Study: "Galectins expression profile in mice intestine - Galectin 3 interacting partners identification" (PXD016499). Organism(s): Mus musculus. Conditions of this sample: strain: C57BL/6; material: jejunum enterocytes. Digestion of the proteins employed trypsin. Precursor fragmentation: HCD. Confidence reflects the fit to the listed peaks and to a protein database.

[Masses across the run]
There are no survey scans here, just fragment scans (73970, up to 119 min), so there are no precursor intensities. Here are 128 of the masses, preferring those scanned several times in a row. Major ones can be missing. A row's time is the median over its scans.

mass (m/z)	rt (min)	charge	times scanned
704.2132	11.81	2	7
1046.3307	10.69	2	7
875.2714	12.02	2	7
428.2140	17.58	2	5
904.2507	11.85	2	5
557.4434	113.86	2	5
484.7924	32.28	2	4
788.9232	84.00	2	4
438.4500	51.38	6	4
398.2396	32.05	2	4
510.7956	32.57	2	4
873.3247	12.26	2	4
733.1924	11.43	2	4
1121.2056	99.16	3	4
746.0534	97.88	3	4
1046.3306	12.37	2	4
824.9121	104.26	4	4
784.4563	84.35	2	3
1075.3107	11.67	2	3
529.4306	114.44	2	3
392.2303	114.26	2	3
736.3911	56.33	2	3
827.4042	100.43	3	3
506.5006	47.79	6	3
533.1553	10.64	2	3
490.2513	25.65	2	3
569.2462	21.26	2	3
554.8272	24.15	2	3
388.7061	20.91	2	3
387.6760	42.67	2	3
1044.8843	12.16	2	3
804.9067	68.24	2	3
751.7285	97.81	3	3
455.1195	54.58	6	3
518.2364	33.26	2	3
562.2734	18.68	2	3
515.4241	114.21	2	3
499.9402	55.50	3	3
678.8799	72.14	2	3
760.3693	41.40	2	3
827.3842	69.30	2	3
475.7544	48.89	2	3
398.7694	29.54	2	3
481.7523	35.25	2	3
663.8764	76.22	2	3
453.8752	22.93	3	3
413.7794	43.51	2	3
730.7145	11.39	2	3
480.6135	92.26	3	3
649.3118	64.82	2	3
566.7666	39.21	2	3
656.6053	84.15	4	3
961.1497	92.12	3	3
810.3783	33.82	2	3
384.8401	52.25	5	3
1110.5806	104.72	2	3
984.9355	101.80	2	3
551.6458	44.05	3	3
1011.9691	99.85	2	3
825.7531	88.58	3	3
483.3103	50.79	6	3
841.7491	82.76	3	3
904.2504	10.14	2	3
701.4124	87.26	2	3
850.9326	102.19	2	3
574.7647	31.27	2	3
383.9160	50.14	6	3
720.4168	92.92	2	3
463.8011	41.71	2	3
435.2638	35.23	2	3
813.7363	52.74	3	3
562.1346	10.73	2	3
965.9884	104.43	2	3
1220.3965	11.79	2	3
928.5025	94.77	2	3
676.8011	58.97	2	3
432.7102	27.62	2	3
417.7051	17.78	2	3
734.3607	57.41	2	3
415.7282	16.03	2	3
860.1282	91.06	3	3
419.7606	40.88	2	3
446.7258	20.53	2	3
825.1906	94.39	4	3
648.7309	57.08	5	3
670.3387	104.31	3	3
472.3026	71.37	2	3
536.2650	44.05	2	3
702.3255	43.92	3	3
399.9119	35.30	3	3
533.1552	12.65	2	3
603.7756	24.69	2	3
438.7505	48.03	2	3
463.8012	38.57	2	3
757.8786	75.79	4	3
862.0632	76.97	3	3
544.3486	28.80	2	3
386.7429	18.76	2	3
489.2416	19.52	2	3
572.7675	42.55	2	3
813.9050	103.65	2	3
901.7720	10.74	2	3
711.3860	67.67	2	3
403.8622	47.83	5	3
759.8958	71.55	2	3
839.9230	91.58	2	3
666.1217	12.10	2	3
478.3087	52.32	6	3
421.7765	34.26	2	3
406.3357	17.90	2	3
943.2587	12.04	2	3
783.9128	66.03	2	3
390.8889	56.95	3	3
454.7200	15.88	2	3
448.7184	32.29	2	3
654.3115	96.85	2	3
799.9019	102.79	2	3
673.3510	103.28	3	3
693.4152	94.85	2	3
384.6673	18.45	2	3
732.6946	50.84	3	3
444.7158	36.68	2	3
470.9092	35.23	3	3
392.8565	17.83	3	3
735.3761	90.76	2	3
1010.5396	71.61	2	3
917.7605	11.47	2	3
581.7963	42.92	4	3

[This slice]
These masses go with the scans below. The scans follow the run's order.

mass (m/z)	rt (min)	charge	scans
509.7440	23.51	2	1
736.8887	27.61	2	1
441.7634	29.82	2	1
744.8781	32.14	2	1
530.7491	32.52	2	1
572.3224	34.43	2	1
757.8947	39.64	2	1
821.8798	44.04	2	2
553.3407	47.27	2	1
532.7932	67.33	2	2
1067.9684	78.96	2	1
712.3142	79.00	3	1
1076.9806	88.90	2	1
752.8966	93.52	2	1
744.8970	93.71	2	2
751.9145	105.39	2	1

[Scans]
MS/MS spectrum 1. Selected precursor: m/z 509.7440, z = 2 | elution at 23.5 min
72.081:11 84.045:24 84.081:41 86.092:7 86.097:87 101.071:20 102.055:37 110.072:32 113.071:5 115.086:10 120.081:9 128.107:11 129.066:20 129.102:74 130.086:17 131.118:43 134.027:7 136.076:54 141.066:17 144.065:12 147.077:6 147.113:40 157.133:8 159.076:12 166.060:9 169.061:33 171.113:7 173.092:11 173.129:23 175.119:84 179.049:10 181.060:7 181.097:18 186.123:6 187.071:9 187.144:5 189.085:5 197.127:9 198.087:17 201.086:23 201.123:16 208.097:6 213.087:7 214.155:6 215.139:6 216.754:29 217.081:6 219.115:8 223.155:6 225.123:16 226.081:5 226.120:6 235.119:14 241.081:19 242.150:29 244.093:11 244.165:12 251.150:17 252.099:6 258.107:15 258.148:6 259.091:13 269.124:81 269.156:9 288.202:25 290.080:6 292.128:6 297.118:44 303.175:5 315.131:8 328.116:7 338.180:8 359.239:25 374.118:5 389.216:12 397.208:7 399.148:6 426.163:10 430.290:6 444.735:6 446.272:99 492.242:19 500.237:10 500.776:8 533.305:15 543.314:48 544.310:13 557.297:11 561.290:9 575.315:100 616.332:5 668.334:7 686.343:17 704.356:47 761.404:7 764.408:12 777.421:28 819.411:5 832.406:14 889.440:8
Ranking:
  EGGAEESAIR: confident
What each peak is: 84.05 imm(E-H2O); 86.10 imm(L/I); 102.06 a(1); 159.08 a(2); 169.06 b(2)-H2O; 175.12 y(1); 187.07 b(2); 226.08 b(3)-H2O; 244.09 b(3); 258.11 int. GAE; 288.20 y(2); 297.12 b(4)-H2O; 315.13 b(4); 359.24 y(3); 426.16 b(5)-H2O; 446.27 y(4); 557.30 y(5)-H2O; 575.32 y(5); 686.34 y(6)-H2O; 704.36 y(6); 832.41 y(8); 889.44 y(9)

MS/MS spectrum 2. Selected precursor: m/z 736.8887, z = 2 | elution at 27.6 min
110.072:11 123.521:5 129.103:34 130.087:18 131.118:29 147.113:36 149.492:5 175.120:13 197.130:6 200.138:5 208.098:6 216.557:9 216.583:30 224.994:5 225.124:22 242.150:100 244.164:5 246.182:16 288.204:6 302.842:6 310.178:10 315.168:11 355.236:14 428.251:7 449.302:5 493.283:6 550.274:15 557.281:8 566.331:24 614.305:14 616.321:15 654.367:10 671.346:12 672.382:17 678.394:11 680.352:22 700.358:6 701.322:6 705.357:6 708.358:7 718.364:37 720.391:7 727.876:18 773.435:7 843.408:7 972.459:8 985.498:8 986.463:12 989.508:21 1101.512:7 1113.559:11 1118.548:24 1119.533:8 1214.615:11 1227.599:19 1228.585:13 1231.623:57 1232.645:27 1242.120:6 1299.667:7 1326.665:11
Ranking:
  LQLESEREQNVK: confident
What each peak is: 129.10 y(1)-H2O; 130.09 y(1)-NH3; 147.11 y(1); 225.12 b(2)-NH3; 242.15 b(2); 246.18 y(2); 355.24 b(3); 557.28 b(9)++; 614.31 b(10)++; 616.32 y(10)++; 671.35 y(11)-H2O++; 680.35 y(11)++; 700.36 b(6); 727.88 precursor-H2O++; 773.44 y(6); 985.50 b(8); 989.51 y(8); 1101.51 y(9)-NH3; 1113.56 b(9); 1118.55 y(9); 1214.62 y(10)-NH3; 1227.60 b(10); 1231.62 y(10); 1326.67 b(11)

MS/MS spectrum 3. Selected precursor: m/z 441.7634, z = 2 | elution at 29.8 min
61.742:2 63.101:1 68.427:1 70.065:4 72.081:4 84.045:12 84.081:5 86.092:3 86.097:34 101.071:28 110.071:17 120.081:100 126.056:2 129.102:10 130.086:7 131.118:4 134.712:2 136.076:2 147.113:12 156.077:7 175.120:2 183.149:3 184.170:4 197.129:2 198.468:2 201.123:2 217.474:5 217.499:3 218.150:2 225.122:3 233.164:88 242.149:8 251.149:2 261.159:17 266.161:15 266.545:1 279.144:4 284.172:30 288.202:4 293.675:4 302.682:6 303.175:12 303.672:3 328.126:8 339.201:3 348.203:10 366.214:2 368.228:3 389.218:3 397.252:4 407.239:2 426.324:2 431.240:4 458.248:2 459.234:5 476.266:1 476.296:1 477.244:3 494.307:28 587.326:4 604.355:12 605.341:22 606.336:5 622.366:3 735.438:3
Ranking:
  FLQPIHK: confident
What each peak is: 70.07 imm(P); 84.05 imm(Q-NH3); 84.08 imm(K-NH3); 86.10 imm(L/I); 101.07 imm(Q); 110.07 imm(H); 120.08 imm(F); 129.10 y(1)-H2O; 130.09 y(1)-NH3; 147.11 y(1); 233.16 a(2); 242.15 int. LQ; 251.15 int. IH; 261.16 b(2); 266.16 y(2)-H2O; 284.17 y(2); 303.18 y(5)-NH3++; 339.20 int. LQP; 348.20 int. PIH; 368.23 y(6)++; 389.22 b(3); 397.25 y(3); 476.30 y(4)-H2O; 494.31 y(4); 605.34 y(5)-NH3; 622.37 y(5)

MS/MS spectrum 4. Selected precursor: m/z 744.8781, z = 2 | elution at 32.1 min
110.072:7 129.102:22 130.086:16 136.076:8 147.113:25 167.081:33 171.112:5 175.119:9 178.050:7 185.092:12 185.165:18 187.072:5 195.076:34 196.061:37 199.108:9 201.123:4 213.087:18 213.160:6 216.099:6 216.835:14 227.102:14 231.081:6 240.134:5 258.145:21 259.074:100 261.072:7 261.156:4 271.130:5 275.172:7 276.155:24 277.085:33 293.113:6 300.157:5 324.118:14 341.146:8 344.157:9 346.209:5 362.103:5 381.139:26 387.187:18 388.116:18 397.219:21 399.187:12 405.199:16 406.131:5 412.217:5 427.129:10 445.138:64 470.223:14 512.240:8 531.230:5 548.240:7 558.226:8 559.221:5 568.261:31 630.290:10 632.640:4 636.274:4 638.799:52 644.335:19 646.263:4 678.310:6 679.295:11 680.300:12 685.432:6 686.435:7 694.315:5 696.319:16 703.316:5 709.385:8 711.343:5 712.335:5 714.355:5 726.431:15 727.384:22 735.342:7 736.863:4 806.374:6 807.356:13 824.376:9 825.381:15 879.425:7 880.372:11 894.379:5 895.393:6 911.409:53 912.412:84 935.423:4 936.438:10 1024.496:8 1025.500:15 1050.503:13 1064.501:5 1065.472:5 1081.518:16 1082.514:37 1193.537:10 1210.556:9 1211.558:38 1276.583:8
Ranking:
  VIPENGPAAQDPH[+15.9949]K: unlikely
  VIPENGPAAQDP[+15.9949]HK: unlikely
What each peak is (first sequence): 110.07 imm(H); 129.10 y(1)-H2O; 130.09 y(1)-NH3; 147.11 y(1); 185.17 a(2); 213.16 b(2); 397.22 y(3); 512.24 y(4); 630.29 y(12)-NH3++; 638.80 y(12)++; 694.32 y(6)-NH3; 711.34 y(6); 879.43 y(8); 936.44 y(9); 1050.50 y(10); 1276.58 y(12)

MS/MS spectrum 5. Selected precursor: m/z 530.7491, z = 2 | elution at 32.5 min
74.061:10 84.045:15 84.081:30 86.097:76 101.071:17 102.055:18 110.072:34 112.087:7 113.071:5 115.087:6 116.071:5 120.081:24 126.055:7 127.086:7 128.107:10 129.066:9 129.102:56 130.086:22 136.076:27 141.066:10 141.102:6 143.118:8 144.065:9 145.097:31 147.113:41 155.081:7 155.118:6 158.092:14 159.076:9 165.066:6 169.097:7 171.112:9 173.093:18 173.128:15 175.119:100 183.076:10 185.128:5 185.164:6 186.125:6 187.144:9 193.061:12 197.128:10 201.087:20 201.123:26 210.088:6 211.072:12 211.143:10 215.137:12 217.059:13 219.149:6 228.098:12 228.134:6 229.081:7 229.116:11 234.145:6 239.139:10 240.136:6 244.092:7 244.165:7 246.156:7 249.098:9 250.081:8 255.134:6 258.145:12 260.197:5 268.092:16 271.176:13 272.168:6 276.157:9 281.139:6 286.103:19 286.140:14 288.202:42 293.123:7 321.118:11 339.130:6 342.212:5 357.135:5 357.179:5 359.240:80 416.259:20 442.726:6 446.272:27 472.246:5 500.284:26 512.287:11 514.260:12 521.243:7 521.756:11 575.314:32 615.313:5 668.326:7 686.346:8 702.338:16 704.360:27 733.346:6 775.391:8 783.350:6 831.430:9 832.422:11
Against scan 1, this peptide measures about 42.01 Da heavier. Shared peaks include that scan's y(1), y(2), y(3), y(4), y(5), y(6) and y(8). Moved by the same mass: that scan's b(2) to 229.08, b(3) to 286.10.
Ranking:
  [+42.0106]-EGGAEESAIR: likely
What each peak is: 84.05 imm(E-H2O); 86.10 imm(L/I); 102.06 imm(E); 112.09 imm(R-NH3); 144.07 a(1); 158.09 y(1)-NH3; 175.12 y(1); 201.09 a(2); 211.07 b(2)-H2O; 229.08 b(2); 268.09 b(3)-H2O; 271.18 y(2)-NH3; 286.10 b(3); 288.20 y(2); 339.13 b(4)-H2O; 342.21 y(3)-NH3; 359.24 y(3); 446.27 y(4); 575.31 y(5); 686.35 y(6)-H2O; 704.36 y(6); 775.39 y(7); 832.42 y(8)

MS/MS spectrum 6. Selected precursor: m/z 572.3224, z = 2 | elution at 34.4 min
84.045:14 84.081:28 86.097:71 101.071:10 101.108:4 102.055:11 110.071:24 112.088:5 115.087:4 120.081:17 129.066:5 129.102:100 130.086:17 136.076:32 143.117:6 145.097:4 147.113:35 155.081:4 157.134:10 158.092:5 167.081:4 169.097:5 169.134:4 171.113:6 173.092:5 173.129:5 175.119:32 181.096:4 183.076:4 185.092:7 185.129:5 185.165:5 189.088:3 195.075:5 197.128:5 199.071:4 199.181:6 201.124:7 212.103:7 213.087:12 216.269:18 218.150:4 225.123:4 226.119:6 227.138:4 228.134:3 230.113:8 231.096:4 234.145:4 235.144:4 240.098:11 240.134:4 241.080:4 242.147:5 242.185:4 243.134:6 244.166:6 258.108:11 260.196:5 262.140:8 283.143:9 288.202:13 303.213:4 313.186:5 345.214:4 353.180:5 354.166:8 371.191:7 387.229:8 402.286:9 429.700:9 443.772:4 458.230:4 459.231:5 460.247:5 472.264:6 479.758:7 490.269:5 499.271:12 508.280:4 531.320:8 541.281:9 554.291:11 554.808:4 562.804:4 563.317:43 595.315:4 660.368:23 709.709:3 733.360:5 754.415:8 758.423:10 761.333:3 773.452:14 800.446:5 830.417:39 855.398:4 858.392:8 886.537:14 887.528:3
Ranking:
  QELLEEVRK: confident
What each peak is: 84.05 imm(E-H2O); 84.08 imm(K-NH3); 86.10 imm(L/I); 101.07 a(1); 101.11 imm(K); 102.06 imm(E); 112.09 imm(R-NH3); 129.10 y(1)-H2O; 130.09 y(1)-NH3; 147.11 y(1); 230.11 a(2); 240.10 b(2)-H2O; 241.08 b(2)-NH3; 258.11 b(2); 303.21 y(2); 353.18 b(3)-H2O; 354.17 b(3)-NH3; 371.19 b(3); 387.23 y(6)++; 402.29 y(3); 443.77 y(7)++; 490.27 b(8)-H2O++; 499.27 b(8)++; 531.32 y(4); 563.32 precursor-H2O++; 595.32 b(5)-H2O; 660.37 y(5); 773.45 y(6); 886.54 y(7)

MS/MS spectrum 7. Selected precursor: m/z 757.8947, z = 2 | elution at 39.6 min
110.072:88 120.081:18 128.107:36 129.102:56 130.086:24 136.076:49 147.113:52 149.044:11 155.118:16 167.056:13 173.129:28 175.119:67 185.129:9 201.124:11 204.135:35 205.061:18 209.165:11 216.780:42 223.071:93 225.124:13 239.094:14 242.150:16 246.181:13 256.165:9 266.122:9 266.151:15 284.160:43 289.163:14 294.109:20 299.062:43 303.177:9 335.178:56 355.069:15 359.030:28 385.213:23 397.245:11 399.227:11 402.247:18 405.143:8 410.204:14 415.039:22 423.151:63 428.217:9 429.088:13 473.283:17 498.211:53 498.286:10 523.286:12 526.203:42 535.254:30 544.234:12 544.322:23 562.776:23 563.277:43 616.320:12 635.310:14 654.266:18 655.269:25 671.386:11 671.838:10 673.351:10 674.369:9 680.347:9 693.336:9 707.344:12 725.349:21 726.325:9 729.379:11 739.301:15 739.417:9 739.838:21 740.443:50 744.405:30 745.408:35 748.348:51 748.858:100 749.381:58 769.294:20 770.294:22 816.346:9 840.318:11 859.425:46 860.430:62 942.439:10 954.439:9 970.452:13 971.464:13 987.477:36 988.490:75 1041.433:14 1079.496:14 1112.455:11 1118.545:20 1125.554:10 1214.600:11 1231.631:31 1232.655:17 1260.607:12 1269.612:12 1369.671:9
Ranking:
  [+42.0106]-LQLESEREQNVK: unlikely
What each peak is: 128.11 a(1); 129.10 y(1)-H2O; 130.09 y(1)-NH3; 147.11 y(1); 246.18 y(2); 256.17 a(2); 266.15 b(2)-H2O; 284.16 b(2); 397.25 b(3); 616.32 y(10)++; 635.31 b(10)++; 671.84 y(11)-NH3++; 680.35 y(11)++; 749.38 precursor-NH3++; 1118.55 y(9); 1214.60 y(10)-NH3; 1231.63 y(10); 1269.61 b(10)

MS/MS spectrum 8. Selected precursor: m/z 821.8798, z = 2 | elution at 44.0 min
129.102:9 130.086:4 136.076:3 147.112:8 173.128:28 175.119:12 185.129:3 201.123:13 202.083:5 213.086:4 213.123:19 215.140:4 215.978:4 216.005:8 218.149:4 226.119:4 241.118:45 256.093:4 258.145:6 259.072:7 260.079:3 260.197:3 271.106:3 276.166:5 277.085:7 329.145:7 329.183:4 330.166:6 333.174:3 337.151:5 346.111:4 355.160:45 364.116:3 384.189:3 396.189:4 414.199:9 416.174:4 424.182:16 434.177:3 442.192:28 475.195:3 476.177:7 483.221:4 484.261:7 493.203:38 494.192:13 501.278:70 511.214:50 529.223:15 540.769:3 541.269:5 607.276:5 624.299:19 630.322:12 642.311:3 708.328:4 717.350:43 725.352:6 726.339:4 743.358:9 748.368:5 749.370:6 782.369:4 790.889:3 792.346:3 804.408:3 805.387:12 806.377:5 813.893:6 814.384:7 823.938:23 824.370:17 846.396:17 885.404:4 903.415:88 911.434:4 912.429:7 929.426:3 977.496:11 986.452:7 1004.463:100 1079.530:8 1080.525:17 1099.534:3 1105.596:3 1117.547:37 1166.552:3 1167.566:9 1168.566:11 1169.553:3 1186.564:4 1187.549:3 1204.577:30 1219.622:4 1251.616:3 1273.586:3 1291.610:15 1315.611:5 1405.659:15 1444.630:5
Ranking:
  TVEM[+15.9949]SPAYTEEELK: probable
What each peak is: 129.10 y(1)-H2O; 130.09 y(1)-NH3; 136.08 imm(Y); 147.11 y(1); 173.13 a(2); 201.12 b(2); 260.20 y(2); 330.17 b(3); 483.22 y(8)-NH3++; 748.37 y(6); 911.43 y(7); 1079.53 y(9); 1166.55 y(10)

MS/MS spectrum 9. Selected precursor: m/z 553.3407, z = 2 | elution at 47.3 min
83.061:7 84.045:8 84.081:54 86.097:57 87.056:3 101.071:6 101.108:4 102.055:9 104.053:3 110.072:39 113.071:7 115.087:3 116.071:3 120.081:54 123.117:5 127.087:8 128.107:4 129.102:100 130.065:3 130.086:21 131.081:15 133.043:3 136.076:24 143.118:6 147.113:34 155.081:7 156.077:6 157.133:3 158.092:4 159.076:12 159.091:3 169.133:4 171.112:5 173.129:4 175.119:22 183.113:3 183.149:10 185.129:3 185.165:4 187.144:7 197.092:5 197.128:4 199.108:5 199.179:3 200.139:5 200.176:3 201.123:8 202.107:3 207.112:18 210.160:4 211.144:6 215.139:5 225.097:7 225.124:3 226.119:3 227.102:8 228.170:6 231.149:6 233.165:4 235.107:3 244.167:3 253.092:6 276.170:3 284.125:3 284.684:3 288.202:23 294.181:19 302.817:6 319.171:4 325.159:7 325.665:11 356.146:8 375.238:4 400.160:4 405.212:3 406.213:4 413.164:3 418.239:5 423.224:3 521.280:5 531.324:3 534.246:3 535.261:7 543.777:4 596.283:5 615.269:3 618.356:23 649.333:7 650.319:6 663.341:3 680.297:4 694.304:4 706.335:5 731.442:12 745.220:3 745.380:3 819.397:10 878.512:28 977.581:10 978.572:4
Ranking:
  KVFISLVGSR: confident
What each peak is: 84.08 imm(K-NH3); 86.10 imm(L/I); 101.11 a(1); 120.08 imm(F); 158.09 y(1)-NH3; 175.12 y(1); 200.18 a(2); 210.16 b(2)-H2O; 211.14 b(2)-NH3; 228.17 b(2); 319.17 y(3); 375.24 b(3); 418.24 y(4); 531.32 y(5); 618.36 y(6); 731.44 y(7); 878.51 y(8); 977.58 y(9)

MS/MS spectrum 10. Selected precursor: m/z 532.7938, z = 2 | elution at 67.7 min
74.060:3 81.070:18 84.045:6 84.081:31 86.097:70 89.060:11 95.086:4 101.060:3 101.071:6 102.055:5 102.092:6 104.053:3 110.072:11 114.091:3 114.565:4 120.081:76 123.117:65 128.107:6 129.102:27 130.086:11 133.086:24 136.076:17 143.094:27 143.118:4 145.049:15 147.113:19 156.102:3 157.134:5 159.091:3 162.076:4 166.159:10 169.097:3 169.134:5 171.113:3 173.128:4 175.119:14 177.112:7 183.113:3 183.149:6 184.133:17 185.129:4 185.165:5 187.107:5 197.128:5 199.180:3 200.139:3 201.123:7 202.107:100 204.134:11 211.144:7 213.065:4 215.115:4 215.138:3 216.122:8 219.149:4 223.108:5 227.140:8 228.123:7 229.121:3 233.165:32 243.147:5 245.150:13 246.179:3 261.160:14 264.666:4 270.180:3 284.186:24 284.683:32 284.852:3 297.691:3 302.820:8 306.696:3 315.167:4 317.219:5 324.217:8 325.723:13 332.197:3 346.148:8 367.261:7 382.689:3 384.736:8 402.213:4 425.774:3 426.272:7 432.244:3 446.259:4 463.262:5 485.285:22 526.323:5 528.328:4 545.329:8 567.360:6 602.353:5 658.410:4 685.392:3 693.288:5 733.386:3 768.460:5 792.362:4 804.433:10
Ranking:
  FLAMGVLEGK: confident
What each peak is: 84.05 imm(E-H2O); 84.08 imm(K-NH3); 86.10 imm(L/I); 102.06 imm(E); 104.05 imm(M); 120.08 imm(F); 129.10 y(1)-H2O; 130.09 y(1)-NH3; 147.11 y(1); 187.11 y(2)-NH3; 204.13 y(2); 233.17 a(2); 243.15 b(2)-H2O; 261.16 b(2); 270.18 int. GVL; 315.17 y(3)-H2O; 332.20 b(3); 446.26 y(4); 545.33 y(5); 602.35 y(6); 733.39 y(7); 804.43 y(8)

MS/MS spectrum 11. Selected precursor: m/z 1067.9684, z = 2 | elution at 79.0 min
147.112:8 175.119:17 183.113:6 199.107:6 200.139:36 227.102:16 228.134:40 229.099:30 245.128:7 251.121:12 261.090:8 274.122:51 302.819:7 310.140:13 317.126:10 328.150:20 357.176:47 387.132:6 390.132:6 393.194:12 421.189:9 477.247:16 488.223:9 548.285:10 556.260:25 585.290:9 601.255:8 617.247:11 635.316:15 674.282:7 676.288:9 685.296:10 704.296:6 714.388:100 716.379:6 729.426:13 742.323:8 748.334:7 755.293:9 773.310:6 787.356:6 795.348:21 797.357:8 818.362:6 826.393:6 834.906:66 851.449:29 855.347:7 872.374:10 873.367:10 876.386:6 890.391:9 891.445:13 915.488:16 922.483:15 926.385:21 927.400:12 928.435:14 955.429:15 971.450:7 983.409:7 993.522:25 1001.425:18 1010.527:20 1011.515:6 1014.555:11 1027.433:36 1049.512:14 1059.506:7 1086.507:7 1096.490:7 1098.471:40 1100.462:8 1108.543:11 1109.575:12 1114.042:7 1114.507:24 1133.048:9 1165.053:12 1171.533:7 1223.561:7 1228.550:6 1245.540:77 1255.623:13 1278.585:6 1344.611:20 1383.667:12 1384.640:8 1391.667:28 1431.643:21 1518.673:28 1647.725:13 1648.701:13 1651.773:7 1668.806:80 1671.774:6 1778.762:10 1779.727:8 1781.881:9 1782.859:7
Ranking:
  NIEMESSVFATMC[+57.0215]SAC[+57.0215]GLK: confident
What each peak is: 147.11 y(1); 200.14 a(2); 228.13 b(2); 357.18 b(3); 390.13 int. EME; 477.25 y(4); 548.29 y(5); 635.32 y(6); 704.30 b(6); 773.31 b(7)-H2O; 795.35 y(7); 872.37 b(8)-H2O; 873.37 b(8)-NH3; 890.39 b(8); 926.39 y(8); 1027.43 y(9); 1098.47 y(10); 1245.54 y(11); 1344.61 y(12); 1431.64 y(13); 1518.67 y(14); 1647.73 y(15); 1778.76 y(16)
Probably mixed in: AAMFPETLDEGMQIPSTQFDAAHPTNVQR, charge 3, m/z 1068.17; its peaks: 175.12 y(1); 274.12 b(3); 421.19 b(4); 714.39 y(6); 748.33 b(7); 851.45 y(7); 922.48 y(8); 993.52 y(9); 1108.54 y(10); 1255.62 y(11); 1383.67 y(12); 1668.81 y(15); 1781.88 y(16)

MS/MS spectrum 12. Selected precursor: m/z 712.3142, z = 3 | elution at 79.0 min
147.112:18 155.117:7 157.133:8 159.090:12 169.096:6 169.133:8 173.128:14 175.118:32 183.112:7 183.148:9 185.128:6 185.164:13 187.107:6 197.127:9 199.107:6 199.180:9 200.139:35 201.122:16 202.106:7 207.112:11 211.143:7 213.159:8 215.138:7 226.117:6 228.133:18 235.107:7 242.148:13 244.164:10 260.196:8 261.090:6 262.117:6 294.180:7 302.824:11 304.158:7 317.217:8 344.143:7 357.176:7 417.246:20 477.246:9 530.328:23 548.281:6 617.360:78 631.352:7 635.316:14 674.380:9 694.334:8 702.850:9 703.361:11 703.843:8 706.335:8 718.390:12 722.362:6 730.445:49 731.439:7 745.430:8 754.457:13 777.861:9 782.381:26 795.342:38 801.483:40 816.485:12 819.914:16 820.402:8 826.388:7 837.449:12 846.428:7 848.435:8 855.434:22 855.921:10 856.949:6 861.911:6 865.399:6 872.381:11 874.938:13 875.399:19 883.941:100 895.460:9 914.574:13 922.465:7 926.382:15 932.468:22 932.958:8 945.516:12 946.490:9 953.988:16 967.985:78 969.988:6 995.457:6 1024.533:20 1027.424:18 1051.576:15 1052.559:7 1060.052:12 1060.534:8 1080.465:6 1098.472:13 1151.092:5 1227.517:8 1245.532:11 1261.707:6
Same neutral mass as scan 11, at another charge and at about the same time. The peaks in common include that scan's y(4), y(5), y(6), y(7), y(8), y(9), y(10) and y(11).
Ranking:
  NIEMESSVFATMC[+57.0215]SAC[+57.0215]GLK: confident
What each peak is: 147.11 y(1); 200.14 a(2); 228.13 b(2); 260.20 y(2); 317.22 y(3); 357.18 b(3); 477.25 y(4); 548.28 y(5); 635.32 y(6); 795.34 y(7); 872.38 b(8)-H2O; 926.38 y(8); 1027.42 y(9); 1080.47 y(10)-H2O; 1098.47 y(10); 1227.52 y(11)-H2O; 1245.53 y(11)
Probably mixed in: LVTFLQHQQREEEAGPALALSLIER, charge 4, m/z 712.89; its peaks: 175.12 y(1); 213.16 b(2); 304.16 y(2); 417.25 y(3); 530.33 y(4); 617.36 y(5); 730.45 y(6); 801.48 y(7)

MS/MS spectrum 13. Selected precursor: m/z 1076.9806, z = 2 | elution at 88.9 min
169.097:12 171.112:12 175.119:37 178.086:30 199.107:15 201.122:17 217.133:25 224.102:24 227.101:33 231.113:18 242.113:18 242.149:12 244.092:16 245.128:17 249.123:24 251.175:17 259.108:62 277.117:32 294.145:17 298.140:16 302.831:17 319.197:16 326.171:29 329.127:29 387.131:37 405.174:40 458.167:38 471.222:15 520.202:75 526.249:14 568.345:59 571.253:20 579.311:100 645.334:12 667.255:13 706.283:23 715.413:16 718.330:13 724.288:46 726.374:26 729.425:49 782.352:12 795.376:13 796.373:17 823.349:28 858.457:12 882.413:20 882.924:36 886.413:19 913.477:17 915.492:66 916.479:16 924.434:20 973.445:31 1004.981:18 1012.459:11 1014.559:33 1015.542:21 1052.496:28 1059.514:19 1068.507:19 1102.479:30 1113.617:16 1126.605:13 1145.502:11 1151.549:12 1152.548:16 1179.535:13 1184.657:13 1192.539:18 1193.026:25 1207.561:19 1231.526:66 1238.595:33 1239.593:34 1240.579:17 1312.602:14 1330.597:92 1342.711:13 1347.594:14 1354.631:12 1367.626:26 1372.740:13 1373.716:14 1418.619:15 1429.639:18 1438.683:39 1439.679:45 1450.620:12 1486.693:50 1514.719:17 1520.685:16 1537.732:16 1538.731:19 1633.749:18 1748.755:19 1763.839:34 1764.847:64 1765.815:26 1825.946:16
Ranking:
  [+42.0106]-YAQDFGVVEESC[+57.0215]FPYTAK: probable
What each peak is: 178.09 a(1); 201.12 y(2)-NH3; 249.12 a(2); 259.11 b(2)-H2O; 277.12 b(2); 319.20 y(3); 405.17 b(3); 520.20 b(4); 579.31 y(5); 706.28 b(6)-H2O; 724.29 b(6); 726.37 y(6); 823.35 b(7); 886.41 y(7); 973.45 y(8); 1102.48 y(9); 1231.53 y(10); 1312.60 y(11)-H2O; 1330.60 y(11); 1429.64 y(12); 1486.69 y(13); 1633.75 y(14); 1748.76 y(15)

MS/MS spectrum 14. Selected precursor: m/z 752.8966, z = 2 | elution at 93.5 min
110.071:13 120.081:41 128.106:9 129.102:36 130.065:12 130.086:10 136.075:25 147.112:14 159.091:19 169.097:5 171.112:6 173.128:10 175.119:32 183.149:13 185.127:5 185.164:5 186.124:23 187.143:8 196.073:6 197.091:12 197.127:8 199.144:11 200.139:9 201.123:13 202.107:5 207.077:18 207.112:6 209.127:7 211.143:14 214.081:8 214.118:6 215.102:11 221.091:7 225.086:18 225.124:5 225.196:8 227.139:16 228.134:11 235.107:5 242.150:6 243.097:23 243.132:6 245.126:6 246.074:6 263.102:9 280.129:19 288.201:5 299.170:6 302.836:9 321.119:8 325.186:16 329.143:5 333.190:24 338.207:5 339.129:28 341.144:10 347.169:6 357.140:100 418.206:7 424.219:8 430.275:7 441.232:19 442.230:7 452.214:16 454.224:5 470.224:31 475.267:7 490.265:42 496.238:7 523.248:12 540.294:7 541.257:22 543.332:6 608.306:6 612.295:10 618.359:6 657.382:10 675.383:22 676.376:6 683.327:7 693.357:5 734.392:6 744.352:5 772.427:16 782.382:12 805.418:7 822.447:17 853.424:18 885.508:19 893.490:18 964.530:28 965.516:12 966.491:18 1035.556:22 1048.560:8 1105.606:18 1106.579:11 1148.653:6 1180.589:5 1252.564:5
Ranking:
  [+42.0106]-EANLAAAFGKPINF: likely
What each peak is: 120.08 imm(F); 214.12 int. AAA; 215.10 a(2); 225.09 b(2)-H2O; 243.10 b(2); 263.10 y(2)-NH3; 280.13 y(2); 299.17 int. ANL; 325.19 int. PIN; 329.14 a(3); 333.19 int. FGK; 339.13 b(3)-H2O; 347.17 int. AAFG; 357.14 b(3); 442.23 a(4); 452.21 b(4)-H2O; 470.22 b(4); 490.27 y(4); 523.25 b(5)-H2O; 541.26 b(5); 612.30 b(6); 618.36 y(5); 675.38 y(6); 683.33 b(7); 805.42 y(7)-NH3; 822.45 y(7); 893.49 y(8); 964.53 y(9); 1035.56 y(10); 1148.65 y(11)

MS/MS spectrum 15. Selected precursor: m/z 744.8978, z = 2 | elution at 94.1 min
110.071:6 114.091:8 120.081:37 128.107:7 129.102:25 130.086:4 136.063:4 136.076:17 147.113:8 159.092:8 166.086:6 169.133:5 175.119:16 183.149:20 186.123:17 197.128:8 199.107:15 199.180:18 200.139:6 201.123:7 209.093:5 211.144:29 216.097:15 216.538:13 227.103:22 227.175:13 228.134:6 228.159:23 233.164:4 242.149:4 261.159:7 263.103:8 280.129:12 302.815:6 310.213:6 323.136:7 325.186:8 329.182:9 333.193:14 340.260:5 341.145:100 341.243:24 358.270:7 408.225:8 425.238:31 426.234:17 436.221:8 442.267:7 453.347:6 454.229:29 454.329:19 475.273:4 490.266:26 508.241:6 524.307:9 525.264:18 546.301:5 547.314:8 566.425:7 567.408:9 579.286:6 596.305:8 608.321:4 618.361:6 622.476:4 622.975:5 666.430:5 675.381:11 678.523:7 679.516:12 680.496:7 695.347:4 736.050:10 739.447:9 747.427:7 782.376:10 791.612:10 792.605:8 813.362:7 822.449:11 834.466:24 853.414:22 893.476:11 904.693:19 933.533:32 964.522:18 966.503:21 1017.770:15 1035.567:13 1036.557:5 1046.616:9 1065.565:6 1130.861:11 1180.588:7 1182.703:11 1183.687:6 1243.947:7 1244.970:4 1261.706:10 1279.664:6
Ranking:
  [+26.0157]-EANLAAAFGKPINF: probable
What each peak is: 120.08 imm(F); 166.09 y(1); 199.11 a(2); 209.09 b(2)-H2O; 227.10 b(2); 263.10 y(2)-NH3; 280.13 y(2); 323.14 b(3)-H2O; 325.19 int. PIN; 333.19 int. FGK; 341.15 b(3); 426.23 a(4); 436.22 b(4)-H2O; 454.23 b(4); 490.27 y(4); 508.24 b(5)-NH3; 525.26 b(5); 596.31 b(6); 618.36 y(5); 675.38 y(6); 822.45 y(7); 853.41 b(9)-H2O; 964.52 y(9); 1035.57 y(10)

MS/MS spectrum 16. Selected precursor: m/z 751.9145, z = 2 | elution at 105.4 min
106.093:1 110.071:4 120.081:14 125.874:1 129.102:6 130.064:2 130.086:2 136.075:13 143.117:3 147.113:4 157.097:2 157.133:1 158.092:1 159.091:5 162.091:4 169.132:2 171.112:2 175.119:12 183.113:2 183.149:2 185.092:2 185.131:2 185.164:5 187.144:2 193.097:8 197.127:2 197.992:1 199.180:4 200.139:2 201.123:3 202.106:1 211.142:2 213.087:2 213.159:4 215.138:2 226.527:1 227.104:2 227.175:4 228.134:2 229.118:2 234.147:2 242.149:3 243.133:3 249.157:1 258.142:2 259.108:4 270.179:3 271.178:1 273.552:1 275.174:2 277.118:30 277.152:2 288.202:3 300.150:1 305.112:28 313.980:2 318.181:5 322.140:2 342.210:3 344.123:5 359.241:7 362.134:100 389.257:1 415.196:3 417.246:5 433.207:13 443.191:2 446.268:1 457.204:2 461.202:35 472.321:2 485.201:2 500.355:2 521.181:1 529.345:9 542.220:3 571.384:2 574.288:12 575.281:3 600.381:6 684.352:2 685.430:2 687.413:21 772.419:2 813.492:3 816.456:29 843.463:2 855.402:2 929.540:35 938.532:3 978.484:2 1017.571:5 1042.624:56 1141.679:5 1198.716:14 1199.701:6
Ranking:
  [+26.0157]-DYGVLLESAGIALR: probable
What each peak is: 129.10 int. GV-CO; 136.08 imm(Y); 143.12 int. GI-CO; 157.10 int. GV; 158.09 y(1)-NH3; 171.11 int. GI; 175.12 y(1); 185.16 int. VL-CO; 199.18 int. LL-CO; 213.16 int. VL; 215.14 int. LE-CO; 227.18 int. LL; 242.15 int. AGI; 243.13 int. LE; 270.18 int. GVL; 271.18 y(2)-NH3; 277.12 a(2); 288.20 y(2); 305.11 b(2); 342.21 y(3)-NH3; 344.12 b(3)-H2O; 359.24 y(3); 362.13 b(3); 433.21 a(4); 443.19 b(4)-H2O; 461.20 b(4); 472.32 y(4); 529.35 y(5); 574.29 b(5); 600.38 y(6); 687.41 y(7); 816.46 y(8); 929.54 y(9); 1042.62 y(10); 1198.72 y(12)

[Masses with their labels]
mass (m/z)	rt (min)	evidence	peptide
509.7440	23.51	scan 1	EGGAEESAIR
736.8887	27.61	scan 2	LQLESEREQNVK
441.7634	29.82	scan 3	FLQPIHK
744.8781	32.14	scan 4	VIPENGPAAQDPH[+15.9949]K (only a guess)
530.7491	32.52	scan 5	[+42.0106]-EGGAEESAIR (uncertain)
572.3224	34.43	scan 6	QELLEEVRK
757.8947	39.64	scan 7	[+42.0106]-LQLESEREQNVK (only a guess)
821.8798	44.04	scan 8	TVEM[+15.9949]SPAYTEEELK
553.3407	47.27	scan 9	KVFISLVGSR
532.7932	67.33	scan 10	FLAMGVLEGK
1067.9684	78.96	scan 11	NIEMESSVFATMC[+57.0215]SAC[+57.0215]GLK
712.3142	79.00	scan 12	NIEMESSVFATMC[+57.0215]SAC[+57.0215]GLK
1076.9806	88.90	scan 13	[+42.0106]-YAQDFGVVEESC[+57.0215]FPYTAK
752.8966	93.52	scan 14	[+42.0106]-EANLAAAFGKPINF (uncertain)
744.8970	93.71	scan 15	[+26.0157]-EANLAAAFGKPINF
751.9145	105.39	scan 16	[+26.0157]-DYGVLLESAGIALR